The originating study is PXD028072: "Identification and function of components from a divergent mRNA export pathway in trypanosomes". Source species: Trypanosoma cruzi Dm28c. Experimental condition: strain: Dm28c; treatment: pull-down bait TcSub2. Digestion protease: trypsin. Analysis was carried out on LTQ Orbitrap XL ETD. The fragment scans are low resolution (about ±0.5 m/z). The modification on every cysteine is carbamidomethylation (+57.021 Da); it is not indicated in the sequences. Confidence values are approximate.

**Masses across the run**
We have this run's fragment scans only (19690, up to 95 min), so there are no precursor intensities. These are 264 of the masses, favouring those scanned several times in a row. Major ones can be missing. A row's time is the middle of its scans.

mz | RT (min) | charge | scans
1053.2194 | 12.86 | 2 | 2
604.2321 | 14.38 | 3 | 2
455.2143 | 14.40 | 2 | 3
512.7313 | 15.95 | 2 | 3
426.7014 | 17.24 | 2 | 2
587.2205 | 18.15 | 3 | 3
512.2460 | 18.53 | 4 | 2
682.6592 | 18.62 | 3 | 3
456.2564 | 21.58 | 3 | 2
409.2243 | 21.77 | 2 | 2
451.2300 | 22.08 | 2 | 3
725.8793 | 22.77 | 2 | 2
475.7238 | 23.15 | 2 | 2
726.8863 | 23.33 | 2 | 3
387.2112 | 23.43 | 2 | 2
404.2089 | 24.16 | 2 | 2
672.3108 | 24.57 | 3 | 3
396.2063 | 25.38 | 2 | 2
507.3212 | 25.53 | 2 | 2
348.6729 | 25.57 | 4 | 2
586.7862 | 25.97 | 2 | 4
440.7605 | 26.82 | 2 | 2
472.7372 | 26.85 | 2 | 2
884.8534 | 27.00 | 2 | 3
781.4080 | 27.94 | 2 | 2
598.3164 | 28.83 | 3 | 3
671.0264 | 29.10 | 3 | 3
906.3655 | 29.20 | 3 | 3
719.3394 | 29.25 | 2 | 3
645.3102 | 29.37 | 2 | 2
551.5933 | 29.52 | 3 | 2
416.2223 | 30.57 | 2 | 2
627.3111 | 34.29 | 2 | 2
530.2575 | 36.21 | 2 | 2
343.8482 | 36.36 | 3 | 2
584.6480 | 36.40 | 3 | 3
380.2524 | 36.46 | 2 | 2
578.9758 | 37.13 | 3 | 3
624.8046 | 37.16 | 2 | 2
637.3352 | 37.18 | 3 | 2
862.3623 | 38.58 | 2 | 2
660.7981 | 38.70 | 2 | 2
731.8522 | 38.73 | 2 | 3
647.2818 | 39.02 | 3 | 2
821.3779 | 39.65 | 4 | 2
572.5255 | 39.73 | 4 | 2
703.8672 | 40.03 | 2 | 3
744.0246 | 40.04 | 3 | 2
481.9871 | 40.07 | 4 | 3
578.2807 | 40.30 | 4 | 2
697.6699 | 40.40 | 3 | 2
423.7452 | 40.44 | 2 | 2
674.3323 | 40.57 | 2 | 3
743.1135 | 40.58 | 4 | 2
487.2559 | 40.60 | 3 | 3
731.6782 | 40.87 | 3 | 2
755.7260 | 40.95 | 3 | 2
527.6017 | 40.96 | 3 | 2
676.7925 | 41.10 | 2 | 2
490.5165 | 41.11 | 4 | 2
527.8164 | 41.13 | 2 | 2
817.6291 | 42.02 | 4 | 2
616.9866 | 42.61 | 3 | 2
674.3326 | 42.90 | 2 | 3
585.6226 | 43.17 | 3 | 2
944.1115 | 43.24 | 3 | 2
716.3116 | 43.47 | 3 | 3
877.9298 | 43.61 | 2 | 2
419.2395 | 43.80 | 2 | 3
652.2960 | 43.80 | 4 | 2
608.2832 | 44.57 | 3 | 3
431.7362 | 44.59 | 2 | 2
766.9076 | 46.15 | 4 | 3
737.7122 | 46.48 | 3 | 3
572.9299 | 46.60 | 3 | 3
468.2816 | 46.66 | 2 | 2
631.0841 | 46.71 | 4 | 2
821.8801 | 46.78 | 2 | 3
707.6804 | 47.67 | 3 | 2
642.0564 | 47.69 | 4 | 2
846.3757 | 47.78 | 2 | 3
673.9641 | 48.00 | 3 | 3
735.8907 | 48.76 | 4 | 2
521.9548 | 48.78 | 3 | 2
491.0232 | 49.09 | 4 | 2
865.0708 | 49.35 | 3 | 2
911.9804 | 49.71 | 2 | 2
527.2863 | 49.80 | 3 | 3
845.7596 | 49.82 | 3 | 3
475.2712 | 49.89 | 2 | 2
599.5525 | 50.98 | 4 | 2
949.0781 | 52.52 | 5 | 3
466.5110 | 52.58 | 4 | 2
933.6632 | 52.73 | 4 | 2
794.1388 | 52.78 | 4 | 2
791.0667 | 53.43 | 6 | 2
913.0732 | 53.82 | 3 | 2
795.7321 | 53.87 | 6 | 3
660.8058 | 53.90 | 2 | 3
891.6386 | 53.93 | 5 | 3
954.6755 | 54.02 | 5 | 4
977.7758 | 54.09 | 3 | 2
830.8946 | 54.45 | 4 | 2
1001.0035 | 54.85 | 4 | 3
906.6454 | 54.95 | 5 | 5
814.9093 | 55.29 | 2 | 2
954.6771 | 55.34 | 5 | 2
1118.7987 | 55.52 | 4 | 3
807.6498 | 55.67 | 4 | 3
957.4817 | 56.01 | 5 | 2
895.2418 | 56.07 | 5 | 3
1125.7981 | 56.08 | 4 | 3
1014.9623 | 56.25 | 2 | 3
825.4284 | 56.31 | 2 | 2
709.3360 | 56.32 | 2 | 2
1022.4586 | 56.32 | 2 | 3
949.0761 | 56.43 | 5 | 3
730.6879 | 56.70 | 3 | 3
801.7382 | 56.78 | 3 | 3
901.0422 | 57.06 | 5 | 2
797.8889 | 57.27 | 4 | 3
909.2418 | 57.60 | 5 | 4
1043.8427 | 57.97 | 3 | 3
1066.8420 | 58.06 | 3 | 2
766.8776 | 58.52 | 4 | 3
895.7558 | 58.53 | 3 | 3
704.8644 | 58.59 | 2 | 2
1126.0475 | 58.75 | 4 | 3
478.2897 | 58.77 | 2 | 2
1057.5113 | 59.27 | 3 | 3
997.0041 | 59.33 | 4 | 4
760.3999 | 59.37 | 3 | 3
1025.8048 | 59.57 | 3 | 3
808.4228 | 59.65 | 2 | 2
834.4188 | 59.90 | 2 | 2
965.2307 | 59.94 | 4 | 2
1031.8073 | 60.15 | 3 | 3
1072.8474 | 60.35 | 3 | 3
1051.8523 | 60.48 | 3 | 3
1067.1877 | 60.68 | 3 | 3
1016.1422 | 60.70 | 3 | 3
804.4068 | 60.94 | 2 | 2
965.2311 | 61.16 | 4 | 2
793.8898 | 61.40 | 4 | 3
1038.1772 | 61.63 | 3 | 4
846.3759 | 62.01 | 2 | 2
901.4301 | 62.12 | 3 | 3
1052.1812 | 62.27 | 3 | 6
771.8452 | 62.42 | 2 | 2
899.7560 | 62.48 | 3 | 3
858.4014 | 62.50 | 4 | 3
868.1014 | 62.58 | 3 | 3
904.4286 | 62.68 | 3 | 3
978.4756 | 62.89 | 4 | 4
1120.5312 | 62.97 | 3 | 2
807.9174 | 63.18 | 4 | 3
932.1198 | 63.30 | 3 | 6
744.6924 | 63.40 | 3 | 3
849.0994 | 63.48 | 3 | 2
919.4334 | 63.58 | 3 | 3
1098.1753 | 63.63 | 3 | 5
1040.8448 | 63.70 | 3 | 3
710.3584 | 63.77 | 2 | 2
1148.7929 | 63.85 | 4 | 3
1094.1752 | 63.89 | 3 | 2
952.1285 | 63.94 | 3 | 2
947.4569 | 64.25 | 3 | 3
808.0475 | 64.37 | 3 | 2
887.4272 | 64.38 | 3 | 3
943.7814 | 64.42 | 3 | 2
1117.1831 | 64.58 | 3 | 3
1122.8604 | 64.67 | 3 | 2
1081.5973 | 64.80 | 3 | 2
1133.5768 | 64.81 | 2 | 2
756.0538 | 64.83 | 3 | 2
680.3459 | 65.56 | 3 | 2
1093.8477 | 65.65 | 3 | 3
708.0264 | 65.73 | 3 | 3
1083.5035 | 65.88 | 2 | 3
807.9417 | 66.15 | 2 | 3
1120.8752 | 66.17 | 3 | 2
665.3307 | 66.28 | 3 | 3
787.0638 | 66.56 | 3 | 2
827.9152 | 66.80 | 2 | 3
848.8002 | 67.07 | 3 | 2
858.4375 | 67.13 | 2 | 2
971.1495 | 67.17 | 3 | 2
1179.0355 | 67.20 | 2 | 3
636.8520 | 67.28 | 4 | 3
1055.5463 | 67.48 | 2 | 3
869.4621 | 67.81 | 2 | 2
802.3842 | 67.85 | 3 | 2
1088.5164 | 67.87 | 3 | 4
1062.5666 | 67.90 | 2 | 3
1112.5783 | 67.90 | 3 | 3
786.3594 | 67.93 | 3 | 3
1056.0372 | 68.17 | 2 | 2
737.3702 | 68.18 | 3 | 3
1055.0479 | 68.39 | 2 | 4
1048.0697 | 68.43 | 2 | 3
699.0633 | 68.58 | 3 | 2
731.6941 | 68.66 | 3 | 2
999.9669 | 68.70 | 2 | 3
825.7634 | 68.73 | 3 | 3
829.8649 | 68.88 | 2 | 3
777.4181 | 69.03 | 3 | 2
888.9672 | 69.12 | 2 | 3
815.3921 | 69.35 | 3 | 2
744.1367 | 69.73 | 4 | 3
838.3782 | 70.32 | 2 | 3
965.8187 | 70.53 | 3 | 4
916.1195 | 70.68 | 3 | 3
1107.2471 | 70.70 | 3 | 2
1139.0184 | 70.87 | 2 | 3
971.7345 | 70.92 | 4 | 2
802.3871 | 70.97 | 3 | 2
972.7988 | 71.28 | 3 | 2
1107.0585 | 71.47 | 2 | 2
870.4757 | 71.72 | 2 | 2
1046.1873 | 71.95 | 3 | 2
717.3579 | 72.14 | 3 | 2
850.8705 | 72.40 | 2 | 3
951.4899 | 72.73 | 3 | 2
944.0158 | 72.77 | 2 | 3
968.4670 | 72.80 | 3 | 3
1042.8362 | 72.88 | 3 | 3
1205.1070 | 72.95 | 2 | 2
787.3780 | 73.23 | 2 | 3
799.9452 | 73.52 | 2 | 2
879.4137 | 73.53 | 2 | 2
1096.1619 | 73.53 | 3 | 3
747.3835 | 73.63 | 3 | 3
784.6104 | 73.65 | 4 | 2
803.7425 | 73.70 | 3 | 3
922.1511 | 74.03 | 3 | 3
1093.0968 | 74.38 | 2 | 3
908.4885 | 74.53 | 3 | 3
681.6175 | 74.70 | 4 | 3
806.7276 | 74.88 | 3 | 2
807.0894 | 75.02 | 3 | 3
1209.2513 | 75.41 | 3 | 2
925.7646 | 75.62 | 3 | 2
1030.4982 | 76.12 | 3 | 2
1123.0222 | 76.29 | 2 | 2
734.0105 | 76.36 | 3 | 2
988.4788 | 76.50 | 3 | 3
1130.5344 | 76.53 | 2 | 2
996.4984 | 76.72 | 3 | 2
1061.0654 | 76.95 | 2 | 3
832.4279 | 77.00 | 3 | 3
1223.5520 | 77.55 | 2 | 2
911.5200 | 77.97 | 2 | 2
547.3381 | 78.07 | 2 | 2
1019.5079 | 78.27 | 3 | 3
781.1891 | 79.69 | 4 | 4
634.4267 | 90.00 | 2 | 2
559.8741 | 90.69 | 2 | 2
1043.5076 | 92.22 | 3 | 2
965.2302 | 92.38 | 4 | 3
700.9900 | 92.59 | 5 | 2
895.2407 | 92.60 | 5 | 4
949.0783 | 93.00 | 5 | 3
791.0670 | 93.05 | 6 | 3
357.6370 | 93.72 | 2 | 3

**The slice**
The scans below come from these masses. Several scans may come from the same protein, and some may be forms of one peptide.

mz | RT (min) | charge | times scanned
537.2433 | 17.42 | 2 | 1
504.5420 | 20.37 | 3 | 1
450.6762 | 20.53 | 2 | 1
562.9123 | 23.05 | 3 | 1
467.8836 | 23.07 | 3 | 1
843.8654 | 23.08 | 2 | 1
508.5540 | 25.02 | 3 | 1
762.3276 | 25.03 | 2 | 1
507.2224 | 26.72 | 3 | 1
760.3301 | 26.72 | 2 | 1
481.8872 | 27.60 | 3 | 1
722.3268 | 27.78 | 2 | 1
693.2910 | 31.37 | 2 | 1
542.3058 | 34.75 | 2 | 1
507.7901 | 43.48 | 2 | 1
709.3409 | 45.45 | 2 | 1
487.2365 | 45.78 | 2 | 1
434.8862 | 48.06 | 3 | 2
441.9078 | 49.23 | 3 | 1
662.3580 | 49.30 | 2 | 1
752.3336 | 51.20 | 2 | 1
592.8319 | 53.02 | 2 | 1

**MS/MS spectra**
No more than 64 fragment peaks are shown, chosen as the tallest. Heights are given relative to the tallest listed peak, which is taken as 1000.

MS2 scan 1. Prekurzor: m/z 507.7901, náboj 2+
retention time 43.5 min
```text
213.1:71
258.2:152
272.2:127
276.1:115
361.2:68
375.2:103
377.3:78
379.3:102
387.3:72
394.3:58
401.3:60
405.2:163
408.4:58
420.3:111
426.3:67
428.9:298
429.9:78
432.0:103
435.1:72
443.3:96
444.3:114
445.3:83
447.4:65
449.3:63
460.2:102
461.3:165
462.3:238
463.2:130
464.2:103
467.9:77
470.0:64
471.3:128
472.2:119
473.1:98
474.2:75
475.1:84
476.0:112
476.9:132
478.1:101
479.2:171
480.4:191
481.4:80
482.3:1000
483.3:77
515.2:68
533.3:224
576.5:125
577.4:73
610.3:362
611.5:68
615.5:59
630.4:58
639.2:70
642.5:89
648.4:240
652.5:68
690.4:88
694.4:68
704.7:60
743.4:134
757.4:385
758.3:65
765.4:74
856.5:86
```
Ions assigned: [(272.2, "y2 +PR"), (482.3, "y4 +PI"), (610.3, "y5 +Q"), (757.4, "y6 +F"), (379.3, "y6++"), (856.5, "y7 +V"), (428.9, "y7++"), (258.2, "b3 +SAV"), (405.2, "b4 +F"), (533.3, "b5 +Q"), (630.4, "b6 +P"), (743.4, "b7 +I"), (387.3, "b4-H2O"), (515.2, "b5-H2O"), (483.3, "y4 13C"), (611.5, "y5 13C"), (758.3, "y6 13C")]
Peptide: SAVFQPIPR (99%)
Protein: acireductone dioxygenase (Fe(2+)-requiring) (TCDM_08011, V5D947)

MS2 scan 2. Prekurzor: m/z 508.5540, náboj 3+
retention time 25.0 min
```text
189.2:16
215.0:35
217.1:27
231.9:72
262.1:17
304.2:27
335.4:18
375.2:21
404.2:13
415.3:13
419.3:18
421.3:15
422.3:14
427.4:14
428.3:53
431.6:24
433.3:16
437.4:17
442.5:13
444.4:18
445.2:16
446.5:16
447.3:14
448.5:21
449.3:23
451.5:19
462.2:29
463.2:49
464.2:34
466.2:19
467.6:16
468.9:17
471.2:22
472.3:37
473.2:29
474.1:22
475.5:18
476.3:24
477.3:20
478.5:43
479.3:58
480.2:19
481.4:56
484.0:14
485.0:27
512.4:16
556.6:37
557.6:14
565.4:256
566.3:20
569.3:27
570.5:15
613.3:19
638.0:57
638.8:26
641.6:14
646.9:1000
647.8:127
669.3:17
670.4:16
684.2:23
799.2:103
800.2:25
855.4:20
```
Ions assigned: [(375.2, "y3 +ISR"), (569.3, "y5 +GH"), (565.4, "y10++"), (646.9, "y11++ +Y"), (231.9, "b2 +AC")]
Peptide: ACYNCGQTGHISR (99%)
Protein: Universal minicircle sequence binding protein (UMSBP) (TCDM_13905, V5BU64)

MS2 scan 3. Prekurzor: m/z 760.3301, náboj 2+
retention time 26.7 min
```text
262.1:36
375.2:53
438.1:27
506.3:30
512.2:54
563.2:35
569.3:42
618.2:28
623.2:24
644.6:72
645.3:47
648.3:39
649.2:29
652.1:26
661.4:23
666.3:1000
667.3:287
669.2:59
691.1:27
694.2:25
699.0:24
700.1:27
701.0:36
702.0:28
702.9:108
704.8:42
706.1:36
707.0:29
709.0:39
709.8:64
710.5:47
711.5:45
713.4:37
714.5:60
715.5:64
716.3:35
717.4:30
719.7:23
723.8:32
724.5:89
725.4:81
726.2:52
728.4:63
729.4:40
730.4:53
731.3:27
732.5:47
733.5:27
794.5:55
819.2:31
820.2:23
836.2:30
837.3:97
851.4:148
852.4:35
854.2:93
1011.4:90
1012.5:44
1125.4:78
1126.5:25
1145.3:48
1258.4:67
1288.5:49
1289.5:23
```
Ions assigned: [(262.1, "y2 +SR"), (375.2, "y3 +L"), (512.2, "y4 +H"), (569.3, "y5 +G"), (666.3, "y6 +P"), (794.5, "y7 +Q"), (851.4, "y8 +G"), (1011.4, "y9 +C"), (506.3, "y9++"), (1125.4, "y10 +N"), (563.2, "y10++"), (1288.5, "y11 +Y"), (669.2, "b5"), (726.2, "b6 +G"), (854.2, "b7 +Q"), (1145.3, "b10 +PGH"), (1258.4, "b11 +L"), (648.3, "y6-H2O"), (652.1, "b5-NH3"), (836.2, "b7-H2O"), (837.3, "b7-NH3"), (667.3, "y6 13C"), (852.4, "y8 13C"), (1012.5, "y9 13C"), (1126.5, "y10 13C"), (1289.5, "y11 13C")]
Peptide: ACYNCGQPGHLSR (99%)
Protein: Universal minicircle sequence binding protein (UMSBP) (TCDM_13905, V5BU64)

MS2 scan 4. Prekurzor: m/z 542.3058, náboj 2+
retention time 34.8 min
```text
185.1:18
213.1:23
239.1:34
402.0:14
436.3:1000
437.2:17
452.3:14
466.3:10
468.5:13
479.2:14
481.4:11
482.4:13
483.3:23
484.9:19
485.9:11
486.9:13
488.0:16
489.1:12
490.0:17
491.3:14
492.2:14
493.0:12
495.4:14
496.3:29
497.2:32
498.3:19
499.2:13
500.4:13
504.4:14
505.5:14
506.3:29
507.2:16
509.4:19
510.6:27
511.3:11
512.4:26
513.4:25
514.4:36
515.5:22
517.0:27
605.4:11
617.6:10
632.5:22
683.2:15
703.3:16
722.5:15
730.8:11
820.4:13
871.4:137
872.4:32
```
Ions assigned: [(871.4, "y9"), (436.3, "y9++"), (213.1, "b2 +LV"), (872.4, "y9 13C")]
Peptide: LVPAADSSPVK (90%)
Protein: acireductone dioxygenase (Fe(2+)-requiring) (TCDM_08011, V5D947)

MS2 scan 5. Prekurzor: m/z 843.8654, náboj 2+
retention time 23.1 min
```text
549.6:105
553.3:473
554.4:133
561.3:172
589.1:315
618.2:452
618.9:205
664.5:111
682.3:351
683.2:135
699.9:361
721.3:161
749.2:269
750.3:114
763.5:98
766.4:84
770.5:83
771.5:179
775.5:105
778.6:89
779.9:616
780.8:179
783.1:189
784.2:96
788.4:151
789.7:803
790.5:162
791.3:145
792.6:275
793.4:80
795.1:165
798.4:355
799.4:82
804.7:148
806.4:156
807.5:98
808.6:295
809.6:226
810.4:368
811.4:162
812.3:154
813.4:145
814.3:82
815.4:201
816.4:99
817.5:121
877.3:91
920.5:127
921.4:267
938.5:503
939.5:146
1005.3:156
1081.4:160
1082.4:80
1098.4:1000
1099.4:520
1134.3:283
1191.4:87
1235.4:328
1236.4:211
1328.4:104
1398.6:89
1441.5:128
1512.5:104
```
Ions assigned: [(553.3, "y5"), (682.3, "y6 +E"), (810.4, "y7 +Q"), (938.5, "y8 +Q"), (1098.4, "y9 +C"), (1235.4, "y10 +H"), (618.2, "y10++"), (1398.6, "y11 +Y"), (699.9, "y11++"), (779.9, "y12++ +C"), (815.4, "y13++ +A"), (589.1, "b5"), (749.2, "b6 +C"), (877.3, "b7 +Q"), (1005.3, "b8 +Q"), (1134.3, "b9 +E"), (1191.4, "b10 +G"), (1328.4, "b11 +H"), (1441.5, "b12 +L"), (1512.5, "b13 +A"), (921.4, "y8-NH3"), (1081.4, "y9-NH3"), (561.3, "a5"), (721.3, "a6 or b12++"), (554.4, "y5 13C"), (683.2, "y6 13C"), (750.3, "b6 13C"), (811.4, "y7 13C"), (939.5, "y8 13C"), (1082.4, "y9-NH3 13C"), (1099.4, "y9 13C"), (1236.4, "y10 13C")]
Peptide: GACYHCQQEGHLAR (99%)
Protein: Universal minicircle sequence binding protein (UMSBP) (TCDM_13905, V5BU64)

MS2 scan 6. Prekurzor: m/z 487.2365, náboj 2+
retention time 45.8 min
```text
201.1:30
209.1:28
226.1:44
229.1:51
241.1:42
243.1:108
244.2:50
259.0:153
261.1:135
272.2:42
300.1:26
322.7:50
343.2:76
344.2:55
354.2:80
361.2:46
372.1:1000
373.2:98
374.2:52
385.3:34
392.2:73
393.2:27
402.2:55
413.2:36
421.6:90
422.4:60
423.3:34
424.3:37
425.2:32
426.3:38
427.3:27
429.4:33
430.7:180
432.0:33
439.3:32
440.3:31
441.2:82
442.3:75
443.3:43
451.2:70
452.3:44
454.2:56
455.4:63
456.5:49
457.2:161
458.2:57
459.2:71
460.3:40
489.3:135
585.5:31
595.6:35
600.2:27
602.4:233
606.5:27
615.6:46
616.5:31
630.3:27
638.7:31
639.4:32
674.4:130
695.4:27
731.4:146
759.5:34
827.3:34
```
Ions assigned: [(261.1, "y2 +NK"), (392.2, "y3 +M"), (489.3, "y4 +P"), (602.4, "y5 +I"), (731.4, "y6 +E"), (430.7, "y7++ +E"), (243.1, "b2 +[Acetyl]-AE"), (372.1, "b3 +E"), (827.3, "b7"), (354.2, "b3-H2O"), (457.2, "a4"), (373.2, "b3 13C"), (393.2, "y3 13C")]
Peptide: [Acetyl]-AEEIPMNK (99%)
Protein: Universal minicircle sequence binding protein (UMSBP) (TCDM_13905, V5BU64)

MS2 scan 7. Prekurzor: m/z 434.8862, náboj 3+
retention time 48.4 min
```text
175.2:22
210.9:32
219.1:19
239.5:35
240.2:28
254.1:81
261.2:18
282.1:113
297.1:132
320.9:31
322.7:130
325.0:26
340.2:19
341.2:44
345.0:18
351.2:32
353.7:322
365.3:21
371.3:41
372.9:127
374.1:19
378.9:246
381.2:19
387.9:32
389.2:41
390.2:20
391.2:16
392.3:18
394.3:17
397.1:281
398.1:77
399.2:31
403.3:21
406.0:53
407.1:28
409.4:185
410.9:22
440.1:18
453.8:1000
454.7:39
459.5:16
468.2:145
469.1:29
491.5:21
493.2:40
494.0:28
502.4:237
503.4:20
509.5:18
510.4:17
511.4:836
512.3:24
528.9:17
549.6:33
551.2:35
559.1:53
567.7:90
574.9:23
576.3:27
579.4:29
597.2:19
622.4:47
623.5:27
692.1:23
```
Ions assigned: none made
Peptide: not identified

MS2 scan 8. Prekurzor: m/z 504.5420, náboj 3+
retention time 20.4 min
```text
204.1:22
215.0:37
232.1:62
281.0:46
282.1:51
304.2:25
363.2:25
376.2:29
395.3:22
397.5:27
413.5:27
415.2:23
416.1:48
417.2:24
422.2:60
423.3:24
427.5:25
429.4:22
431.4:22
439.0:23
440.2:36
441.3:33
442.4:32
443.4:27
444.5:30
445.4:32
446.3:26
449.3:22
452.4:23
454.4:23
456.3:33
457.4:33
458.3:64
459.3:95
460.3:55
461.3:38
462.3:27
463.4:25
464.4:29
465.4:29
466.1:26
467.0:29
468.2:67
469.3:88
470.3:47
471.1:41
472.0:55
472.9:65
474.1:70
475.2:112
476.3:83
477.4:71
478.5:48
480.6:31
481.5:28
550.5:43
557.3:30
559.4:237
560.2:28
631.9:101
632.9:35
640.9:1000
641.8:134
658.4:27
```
Ions assigned: [(363.2, "y3 +TSR"), (557.3, "y5 +GH"), (658.4, "y6 +T"), (559.4, "y10++"), (640.9, "y11++ +Y"), (232.1, "b2 +AC"), (631.9, "y11-H2O++"), (469.3, "b8-H2O++")]
Peptide: ACYNCGQTGHTSR (99%)
Protein: a variant or close relative of Universal minicircle sequence binding protein (UMSBP) (TCDM_13905, V5BU64)

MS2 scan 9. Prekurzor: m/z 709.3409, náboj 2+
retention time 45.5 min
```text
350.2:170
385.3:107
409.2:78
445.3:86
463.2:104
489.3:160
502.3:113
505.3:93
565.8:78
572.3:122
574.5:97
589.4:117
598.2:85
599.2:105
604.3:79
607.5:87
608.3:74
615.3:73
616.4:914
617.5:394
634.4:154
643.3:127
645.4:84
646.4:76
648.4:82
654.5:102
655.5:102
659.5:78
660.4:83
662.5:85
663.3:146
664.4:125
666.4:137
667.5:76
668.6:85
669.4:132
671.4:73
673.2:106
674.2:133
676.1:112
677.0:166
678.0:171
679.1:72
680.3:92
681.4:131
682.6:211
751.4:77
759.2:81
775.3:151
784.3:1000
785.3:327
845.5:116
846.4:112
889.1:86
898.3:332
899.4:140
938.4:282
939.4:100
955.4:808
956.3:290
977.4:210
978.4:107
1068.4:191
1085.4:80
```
Ions assigned: [(409.2, "y3 +AYR"), (572.3, "y4 +Y"), (784.3, "y6 +PD"), (898.3, "y7 +N"), (955.4, "y8 +G"), (1068.4, "y9 +L"), (616.4, "y10++ +Y"), (350.2, "b3 +SVY"), (463.2, "b4 +L"), (634.4, "b6 +GN"), (445.3, "b4-H2O"), (502.3, "b5-H2O"), (785.3, "y6 13C"), (899.4, "y7 13C"), (956.3, "y8 13C")]
Peptide: SVYLGNPDYAYR (99%)
Protein: acireductone dioxygenase (Fe(2+)-requiring) (TCDM_08011, V5D947)

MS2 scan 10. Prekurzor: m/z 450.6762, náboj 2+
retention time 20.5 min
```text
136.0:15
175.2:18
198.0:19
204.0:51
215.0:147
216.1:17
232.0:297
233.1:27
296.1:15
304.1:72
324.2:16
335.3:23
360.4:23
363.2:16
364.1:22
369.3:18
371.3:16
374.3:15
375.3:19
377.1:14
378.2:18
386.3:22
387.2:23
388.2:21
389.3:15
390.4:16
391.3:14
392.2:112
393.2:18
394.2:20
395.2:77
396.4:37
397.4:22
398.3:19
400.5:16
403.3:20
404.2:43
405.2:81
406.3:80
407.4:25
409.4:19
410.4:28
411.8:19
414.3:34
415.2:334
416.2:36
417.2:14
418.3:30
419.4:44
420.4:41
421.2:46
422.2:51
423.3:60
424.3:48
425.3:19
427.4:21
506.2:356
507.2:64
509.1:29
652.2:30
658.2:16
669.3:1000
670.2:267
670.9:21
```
Ions assigned: [(392.2, "y3 +CGR"), (506.2, "y4 +N"), (669.3, "y5 +Y"), (415.2, "y6++ +C"), (395.2, "b3 +ACY"), (509.1, "b4 +N"), (204.0, "a2"), (232.0, "b2 or y2"), (393.2, "y3 13C"), (507.2, "y4 13C"), (670.2, "y5 13C")]
Peptide: ACYNCGR (99%)
Protein: Universal minicircle sequence binding protein (UMSBP) (TCDM_13905, V5BU64)

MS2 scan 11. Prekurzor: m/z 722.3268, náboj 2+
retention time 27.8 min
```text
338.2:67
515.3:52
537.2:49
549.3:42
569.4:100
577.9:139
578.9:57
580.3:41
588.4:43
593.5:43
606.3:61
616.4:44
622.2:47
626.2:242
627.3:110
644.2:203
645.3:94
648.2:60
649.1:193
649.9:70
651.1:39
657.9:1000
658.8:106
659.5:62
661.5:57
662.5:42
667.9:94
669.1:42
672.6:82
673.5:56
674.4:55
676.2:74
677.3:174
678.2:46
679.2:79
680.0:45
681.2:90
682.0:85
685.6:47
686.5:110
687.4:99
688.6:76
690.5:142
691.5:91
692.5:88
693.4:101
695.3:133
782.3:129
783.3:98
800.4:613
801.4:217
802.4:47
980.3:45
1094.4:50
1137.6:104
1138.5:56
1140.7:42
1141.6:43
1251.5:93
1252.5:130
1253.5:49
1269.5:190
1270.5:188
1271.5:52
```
Ions assigned: [(549.3, "y5"), (606.3, "y6 +G"), (800.4, "y8 +PP"), (657.9, "y12++"), (644.2, "b5"), (1269.5, "b12"), (588.4, "y6-H2O"), (782.3, "y8-H2O"), (626.2, "b5-H2O"), (1251.5, "b12-H2O"), (1252.5, "b12-NH3"), (616.4, "a5"), (577.9, "y11++ or b11++"), (1137.6, "y11-NH3 or b11-NH3"), (645.3, "b5 13C"), (801.4, "y8 13C"), (1253.5, "b12-NH3 13C"), (1270.5, "b12 13C")]
Peptide: ECPTRPPGAMGDR (95%)
Protein: Universal minicircle sequence binding protein (UMSBP) (TCDM_13905, V5BU64)

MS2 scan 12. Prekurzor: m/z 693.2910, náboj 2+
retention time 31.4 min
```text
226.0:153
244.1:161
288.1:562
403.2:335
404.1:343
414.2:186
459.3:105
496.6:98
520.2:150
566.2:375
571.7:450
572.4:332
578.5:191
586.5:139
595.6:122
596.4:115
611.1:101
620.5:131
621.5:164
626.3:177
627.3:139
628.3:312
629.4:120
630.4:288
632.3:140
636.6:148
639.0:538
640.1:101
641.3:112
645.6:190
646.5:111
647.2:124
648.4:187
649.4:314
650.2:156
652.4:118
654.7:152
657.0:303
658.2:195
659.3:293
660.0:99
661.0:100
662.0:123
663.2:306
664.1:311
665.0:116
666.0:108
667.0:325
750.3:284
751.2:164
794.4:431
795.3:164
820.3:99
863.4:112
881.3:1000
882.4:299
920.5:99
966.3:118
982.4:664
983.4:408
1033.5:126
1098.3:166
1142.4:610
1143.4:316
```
Ions assigned: [(288.1, "y2 +LR"), (403.2, "y3 +D"), (566.2, "y4 +Y"), (794.4, "y6 +NN"), (881.3, "y7 +S"), (982.4, "y8 +T"), (1142.4, "y9 +C"), (571.7, "y9++"), (244.1, "b2 +NE"), (404.1, "b3 +C"), (820.3, "b7"), (1098.3, "b9 +YD"), (863.4, "y7-H2O"), (226.0, "b2-H2O"), (966.3, "b8-NH3"), (795.3, "y6 13C"), (882.4, "y7 13C"), (1143.4, "y9 13C")]
Peptide: NECTSNNYDLR (99%)
Protein: Putative amastin (C4B63_42g60, A0A2V2V815)

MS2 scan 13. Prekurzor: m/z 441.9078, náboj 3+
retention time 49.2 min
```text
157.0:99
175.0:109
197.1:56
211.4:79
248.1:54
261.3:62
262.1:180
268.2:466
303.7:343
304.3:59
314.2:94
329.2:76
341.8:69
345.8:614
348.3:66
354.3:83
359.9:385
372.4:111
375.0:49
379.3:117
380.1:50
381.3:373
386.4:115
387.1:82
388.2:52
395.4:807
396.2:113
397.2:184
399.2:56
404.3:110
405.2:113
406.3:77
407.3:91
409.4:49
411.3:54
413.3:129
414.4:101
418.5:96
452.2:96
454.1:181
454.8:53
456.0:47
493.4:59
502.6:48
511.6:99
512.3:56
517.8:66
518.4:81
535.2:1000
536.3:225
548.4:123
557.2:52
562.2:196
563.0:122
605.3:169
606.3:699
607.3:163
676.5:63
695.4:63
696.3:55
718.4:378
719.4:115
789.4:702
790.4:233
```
Ions assigned: [(175.0, "y1 +R"), (262.1, "y2 +S"), (535.2, "y4 +IC"), (268.2, "y4++"), (606.3, "y5 +A"), (562.2, "y9++"), (329.2, "b3 +SLK"), (605.3, "b5 +EF"), (718.4, "b6 +L"), (359.9, "b6++"), (789.4, "b7 +A"), (395.4, "b7++"), (386.4, "b7-H2O++"), (303.7, "y5++ or b5++"), (536.3, "y4 13C"), (607.3, "y5 13C"), (790.4, "b7 13C")]
Peptide: SLKEFLAICSR (99%)
Protein: Large ribosomal subunit protein eL38 (TCDM_07391, V5DAL2)

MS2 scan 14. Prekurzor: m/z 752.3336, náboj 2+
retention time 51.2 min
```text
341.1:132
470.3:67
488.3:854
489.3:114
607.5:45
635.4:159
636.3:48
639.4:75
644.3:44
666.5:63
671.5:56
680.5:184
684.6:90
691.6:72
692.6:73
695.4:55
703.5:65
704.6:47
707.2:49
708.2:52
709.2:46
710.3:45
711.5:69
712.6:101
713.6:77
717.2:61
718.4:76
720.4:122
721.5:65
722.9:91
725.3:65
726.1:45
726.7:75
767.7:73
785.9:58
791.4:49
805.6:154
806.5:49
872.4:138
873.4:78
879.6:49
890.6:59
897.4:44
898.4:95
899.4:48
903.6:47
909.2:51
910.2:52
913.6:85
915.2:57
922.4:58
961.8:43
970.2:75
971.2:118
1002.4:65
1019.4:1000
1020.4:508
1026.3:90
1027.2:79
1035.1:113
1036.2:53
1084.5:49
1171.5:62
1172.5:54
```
Ions assigned: none made
Peptide: unassigned

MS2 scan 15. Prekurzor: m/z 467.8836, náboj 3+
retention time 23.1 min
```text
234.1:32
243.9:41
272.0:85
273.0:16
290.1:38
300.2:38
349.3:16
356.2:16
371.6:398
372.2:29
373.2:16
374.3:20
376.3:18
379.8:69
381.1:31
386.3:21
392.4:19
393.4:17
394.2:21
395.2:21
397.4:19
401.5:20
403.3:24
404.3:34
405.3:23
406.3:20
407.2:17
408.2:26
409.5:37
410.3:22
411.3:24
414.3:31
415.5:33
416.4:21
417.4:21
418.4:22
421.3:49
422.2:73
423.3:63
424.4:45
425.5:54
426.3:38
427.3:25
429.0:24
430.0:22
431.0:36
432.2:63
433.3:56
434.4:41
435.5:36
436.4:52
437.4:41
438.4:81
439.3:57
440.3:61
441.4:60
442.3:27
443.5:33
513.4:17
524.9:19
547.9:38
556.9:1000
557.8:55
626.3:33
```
Ions assigned: none made
Peptide: none found

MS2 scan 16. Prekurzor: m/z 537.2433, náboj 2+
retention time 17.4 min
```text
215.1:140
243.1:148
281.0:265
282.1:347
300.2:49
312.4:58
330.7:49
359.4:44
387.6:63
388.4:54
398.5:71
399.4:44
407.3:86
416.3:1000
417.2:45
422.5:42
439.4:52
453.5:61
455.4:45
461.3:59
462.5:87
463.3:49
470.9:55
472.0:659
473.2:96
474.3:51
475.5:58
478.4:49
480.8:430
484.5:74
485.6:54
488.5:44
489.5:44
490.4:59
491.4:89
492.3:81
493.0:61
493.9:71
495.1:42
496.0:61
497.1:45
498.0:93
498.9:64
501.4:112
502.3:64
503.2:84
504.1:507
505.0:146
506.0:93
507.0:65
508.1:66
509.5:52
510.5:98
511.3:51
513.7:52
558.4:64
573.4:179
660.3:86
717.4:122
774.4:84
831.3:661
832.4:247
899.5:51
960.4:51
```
Ions assigned: [(573.4, "y4"), (660.3, "y5 +S"), (330.7, "y5++"), (717.4, "y6 +G"), (774.4, "y7 +G"), (831.3, "y8 +G"), (416.3, "y8++"), (960.4, "y9 +E"), (480.8, "y9++"), (243.1, "b2 +IE"), (300.2, "b3 +G"), (899.5, "b9"), (407.3, "y8-H2O++"), (472.0, "y9-H2O++"), (282.1, "b3-H2O"), (215.1, "a2"), (473.2, "a6"), (832.4, "y8 13C")]
Peptide: IEGGGSTCHR (99%)
Protein: Universal minicircle sequence binding protein (UMSBP) (TCDM_13905, V5BU64)

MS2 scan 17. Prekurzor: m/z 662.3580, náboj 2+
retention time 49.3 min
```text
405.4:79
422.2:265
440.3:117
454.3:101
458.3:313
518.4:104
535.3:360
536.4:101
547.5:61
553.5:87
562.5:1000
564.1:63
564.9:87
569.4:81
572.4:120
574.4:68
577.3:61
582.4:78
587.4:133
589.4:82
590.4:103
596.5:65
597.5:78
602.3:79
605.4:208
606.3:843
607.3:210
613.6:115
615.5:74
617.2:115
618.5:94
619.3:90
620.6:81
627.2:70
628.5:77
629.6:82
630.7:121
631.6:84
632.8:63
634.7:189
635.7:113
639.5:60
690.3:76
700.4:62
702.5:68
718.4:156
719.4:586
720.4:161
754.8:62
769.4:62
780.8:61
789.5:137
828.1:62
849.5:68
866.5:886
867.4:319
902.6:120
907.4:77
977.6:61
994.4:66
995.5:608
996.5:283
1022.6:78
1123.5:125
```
Same neutral mass as scan 13, in a different charge state and at about the same time. The peaks in common include scan 13's b5, b6, b7, y4, y5 and y9++.
Ions assigned: [(422.2, "y3 +CSR"), (535.3, "y4 +I"), (606.3, "y5 +A"), (719.4, "y6 +L"), (866.5, "y7 +F"), (995.5, "y8 +E"), (1123.5, "y9 +K"), (562.5, "y9++"), (458.3, "b4"), (605.4, "b5 +F"), (718.4, "b6 +L"), (789.5, "b7 +A"), (902.6, "b8 +I"), (849.5, "y7-NH3"), (977.6, "y8-H2O"), (440.3, "b4-H2O"), (700.4, "b6-H2O"), (577.3, "a5"), (536.4, "y4 13C"), (607.3, "y5 13C"), (720.4, "y6 13C"), (867.4, "y7 13C"), (996.5, "y8 13C")]
Peptide: SLKEFLAICSR (99%)
Protein: Large ribosomal subunit protein eL38 (TCDM_07391, V5DAL2)

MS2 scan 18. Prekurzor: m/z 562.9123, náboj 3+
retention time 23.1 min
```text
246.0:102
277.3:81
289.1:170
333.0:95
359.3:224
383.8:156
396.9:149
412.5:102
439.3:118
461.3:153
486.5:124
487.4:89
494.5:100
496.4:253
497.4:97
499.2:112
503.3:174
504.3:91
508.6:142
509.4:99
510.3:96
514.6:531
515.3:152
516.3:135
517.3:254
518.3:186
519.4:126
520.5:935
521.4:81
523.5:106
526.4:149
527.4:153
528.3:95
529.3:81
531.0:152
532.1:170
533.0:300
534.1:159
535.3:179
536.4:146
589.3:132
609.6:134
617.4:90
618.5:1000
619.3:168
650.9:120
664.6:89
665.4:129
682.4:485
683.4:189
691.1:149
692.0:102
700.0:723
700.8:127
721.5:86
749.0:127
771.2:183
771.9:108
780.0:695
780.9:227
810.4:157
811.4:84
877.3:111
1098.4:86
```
Same neutral mass as scan 5, at another charge and at about the same time. Shared peaks include scan 5's b5, b7, y6, y7, y9, y10++, y11++ and y12++.
Ions assigned: [(359.3, "y3 +LAR"), (496.4, "y4 +H"), (277.3, "y5++ +G"), (682.4, "y6 +E"), (810.4, "y7 +Q"), (1098.4, "y9 +CQ"), (618.5, "y10++ +H"), (700.0, "y11++ +Y"), (780.0, "y12++ +C"), (520.5, "y12+++"), (289.1, "b3 +GAC"), (589.3, "b5 +YH"), (877.3, "b7 +CQ"), (439.3, "b7++"), (503.3, "b8++ +Q"), (721.5, "b12++"), (535.3, "y5-H2O"), (497.4, "y4 13C"), (683.4, "y6 13C"), (811.4, "y7 13C")]
Peptide: GACYHCQQEGHLAR (99%)
Protein: Universal minicircle sequence binding protein (UMSBP) (TCDM_13905, V5BU64)

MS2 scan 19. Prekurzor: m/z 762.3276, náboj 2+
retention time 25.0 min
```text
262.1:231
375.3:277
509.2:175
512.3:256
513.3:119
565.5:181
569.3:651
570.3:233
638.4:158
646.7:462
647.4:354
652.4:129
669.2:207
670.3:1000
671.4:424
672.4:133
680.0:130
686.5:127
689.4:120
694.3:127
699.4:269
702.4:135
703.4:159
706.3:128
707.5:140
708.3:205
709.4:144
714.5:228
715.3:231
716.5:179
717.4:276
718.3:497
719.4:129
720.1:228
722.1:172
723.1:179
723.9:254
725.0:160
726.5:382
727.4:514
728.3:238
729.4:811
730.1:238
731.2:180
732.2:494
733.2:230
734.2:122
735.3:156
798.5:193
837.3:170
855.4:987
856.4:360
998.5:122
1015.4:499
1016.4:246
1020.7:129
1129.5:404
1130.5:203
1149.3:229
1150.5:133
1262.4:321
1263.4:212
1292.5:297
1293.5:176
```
Same neutral mass as scan 2, at another charge and at about the same time. Recurring here: that scan's y3, y5, y10++ and y11++.
Ions assigned: [(262.1, "y2 +SR"), (375.3, "y3 +I"), (512.3, "y4 +H"), (569.3, "y5 +G"), (670.3, "y6 +T"), (798.5, "y7 +Q"), (855.4, "y8 +G"), (1015.4, "y9 +C"), (1129.5, "y10 +N"), (565.5, "y10++"), (1292.5, "y11 +Y"), (646.7, "y11++"), (509.2, "b4"), (669.2, "b5 +C"), (1149.3, "b10"), (1262.4, "b11 +I"), (513.3, "y4 13C"), (570.3, "y5 13C"), (671.4, "y6 13C"), (856.4, "y8 13C"), (1016.4, "y9 13C"), (1130.5, "y10 13C"), (1150.5, "b10 13C"), (1263.4, "b11 13C"), (1293.5, "y11 13C")]
Peptide: ACYNCGQTGHISR (99%)
Protein: Universal minicircle sequence binding protein (UMSBP) (TCDM_13905, V5BU64)

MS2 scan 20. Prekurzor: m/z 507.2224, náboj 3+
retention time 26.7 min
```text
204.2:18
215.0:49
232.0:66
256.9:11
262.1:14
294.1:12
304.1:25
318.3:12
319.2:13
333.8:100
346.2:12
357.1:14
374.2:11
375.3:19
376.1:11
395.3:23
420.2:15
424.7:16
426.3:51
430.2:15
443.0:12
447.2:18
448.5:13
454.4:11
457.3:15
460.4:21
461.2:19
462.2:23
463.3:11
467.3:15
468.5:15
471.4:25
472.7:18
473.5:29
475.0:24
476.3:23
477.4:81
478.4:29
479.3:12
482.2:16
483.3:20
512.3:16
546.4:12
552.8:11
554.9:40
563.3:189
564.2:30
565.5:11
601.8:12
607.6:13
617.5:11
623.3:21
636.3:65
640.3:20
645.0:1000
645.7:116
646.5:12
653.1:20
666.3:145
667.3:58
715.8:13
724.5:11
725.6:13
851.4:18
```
Ions assigned: [(666.3, "y6"), (333.8, "y6++"), (426.3, "y8++ +GQ"), (563.3, "y10++ +NC"), (645.0, "y11++ +Y"), (232.0, "b2 +AC"), (395.3, "b3 +Y"), (476.3, "b8++"), (667.3, "y6 13C")]
Peptide: ACYNCGQPGHLSR (99%)
Protein: Universal minicircle sequence binding protein (UMSBP) (TCDM_13905, V5BU64)

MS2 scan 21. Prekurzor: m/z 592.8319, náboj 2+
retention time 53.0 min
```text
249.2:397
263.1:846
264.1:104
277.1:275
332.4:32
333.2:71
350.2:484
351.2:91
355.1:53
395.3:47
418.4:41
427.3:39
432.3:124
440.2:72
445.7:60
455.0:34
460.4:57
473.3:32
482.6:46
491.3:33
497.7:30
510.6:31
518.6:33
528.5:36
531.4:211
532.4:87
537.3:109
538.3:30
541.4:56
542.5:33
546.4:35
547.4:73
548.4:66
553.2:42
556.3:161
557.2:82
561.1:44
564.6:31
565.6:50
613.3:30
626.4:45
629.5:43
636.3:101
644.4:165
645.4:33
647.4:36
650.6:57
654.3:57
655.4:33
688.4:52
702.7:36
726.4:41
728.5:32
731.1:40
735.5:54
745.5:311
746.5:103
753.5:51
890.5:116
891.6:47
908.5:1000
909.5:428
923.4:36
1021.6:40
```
Ions assigned: [(333.2, "y3 +ADK"), (432.3, "y4 +V"), (531.4, "y5 +V"), (644.4, "y6 +L"), (745.5, "y7 +T"), (908.5, "y8 +Y"), (1021.6, "y9 +L"), (277.1, "b2 +YL"), (440.2, "b3 +Y"), (541.4, "b4 +T"), (654.3, "b5 +L"), (753.5, "b6 +V"), (728.5, "y7-NH3"), (890.5, "y8-H2O"), (636.3, "b5-H2O"), (735.5, "b6-H2O"), (249.2, "a2"), (532.4, "y5 13C"), (645.4, "y6 13C"), (746.5, "y7 13C"), (909.5, "y8 13C")]
Peptide: YLYTLVVADK (99%)
Protein: Large ribosomal subunit protein eL38 (TCDM_07391, V5DAL2)

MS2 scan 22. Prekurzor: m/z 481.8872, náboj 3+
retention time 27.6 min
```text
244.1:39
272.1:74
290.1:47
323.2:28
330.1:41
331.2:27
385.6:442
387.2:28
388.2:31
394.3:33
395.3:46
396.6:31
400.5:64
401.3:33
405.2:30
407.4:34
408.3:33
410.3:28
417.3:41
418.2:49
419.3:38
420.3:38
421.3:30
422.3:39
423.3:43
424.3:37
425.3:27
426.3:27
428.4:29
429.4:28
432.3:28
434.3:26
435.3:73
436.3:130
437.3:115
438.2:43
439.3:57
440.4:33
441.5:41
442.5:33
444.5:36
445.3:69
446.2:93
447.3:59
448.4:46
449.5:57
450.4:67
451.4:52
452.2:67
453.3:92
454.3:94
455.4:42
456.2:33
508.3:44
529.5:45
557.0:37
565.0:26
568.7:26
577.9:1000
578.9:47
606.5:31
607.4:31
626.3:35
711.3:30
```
Ions assigned: none made
Peptide: no confident match

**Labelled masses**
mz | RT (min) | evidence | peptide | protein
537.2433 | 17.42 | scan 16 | IEGGGSTCHR | Universal minicircle sequence binding protein (UMSBP) (V5BU64)
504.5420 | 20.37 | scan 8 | ACYNCGQTGHTSR | a variant or close relative of Universal minicircle sequence binding protein (UMSBP) (V5BU64)
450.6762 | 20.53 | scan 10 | ACYNCGR | Universal minicircle sequence binding protein (UMSBP) (V5BU64)
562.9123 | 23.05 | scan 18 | GACYHCQQEGHLAR | Universal minicircle sequence binding protein (UMSBP) (V5BU64)
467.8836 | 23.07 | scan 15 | no label | -
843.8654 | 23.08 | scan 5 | GACYHCQQEGHLAR | Universal minicircle sequence binding protein (UMSBP) (V5BU64)
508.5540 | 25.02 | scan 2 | ACYNCGQTGHISR | Universal minicircle sequence binding protein (UMSBP) (V5BU64)
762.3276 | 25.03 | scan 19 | ACYNCGQTGHISR | Universal minicircle sequence binding protein (UMSBP) (V5BU64)
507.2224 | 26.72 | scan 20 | ACYNCGQPGHLSR | Universal minicircle sequence binding protein (UMSBP) (V5BU64)
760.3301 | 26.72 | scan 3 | ACYNCGQPGHLSR | Universal minicircle sequence binding protein (UMSBP) (V5BU64)
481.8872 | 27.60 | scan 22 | no label | -
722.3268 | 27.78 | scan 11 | ECPTRPPGAMGDR | Universal minicircle sequence binding protein (UMSBP) (V5BU64)
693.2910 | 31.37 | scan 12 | NECTSNNYDLR | Putative amastin (A0A2V2V815)
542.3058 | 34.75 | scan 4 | LVPAADSSPVK | acireductone dioxygenase (Fe(2+)-requiring) (V5D947)
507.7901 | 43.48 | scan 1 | SAVFQPIPR | acireductone dioxygenase (Fe(2+)-requiring) (V5D947)
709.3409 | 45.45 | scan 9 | SVYLGNPDYAYR | acireductone dioxygenase (Fe(2+)-requiring) (V5D947)
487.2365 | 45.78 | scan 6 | [Acetyl]-AEEIPMNK | Universal minicircle sequence binding protein (UMSBP) (V5BU64)
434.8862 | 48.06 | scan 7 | no label | -
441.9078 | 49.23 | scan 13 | SLKEFLAICSR | Large ribosomal subunit protein eL38 (V5DAL2)
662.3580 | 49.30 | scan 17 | SLKEFLAICSR | Large ribosomal subunit protein eL38 (V5DAL2)
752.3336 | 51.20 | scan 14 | no label | -
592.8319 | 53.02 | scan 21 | YLYTLVVADK | Large ribosomal subunit protein eL38 (V5DAL2)

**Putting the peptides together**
- Scans 1, 4 and 9: 3 peptides of acireductone dioxygenase (Fe(2+)-requiring) (TCDM_08011, V5D947). These scans cover residues 135-145, 153-161 and 277-288 of its 331 residues.
- Scans 2, 3, 5, 6, 8, 10, 11, 16, 18, 19 and 20: 8 peptides of Universal minicircle sequence binding protein (UMSBP) (TCDM_13905, V5BU64) or of its close relatives.
- Scans 13, 17 and 21: 2 peptides of Large ribosomal subunit protein eL38 (TCDM_07391, V5DAL2). These scans cover residues 7-17 and 41-50 of its 82 residues.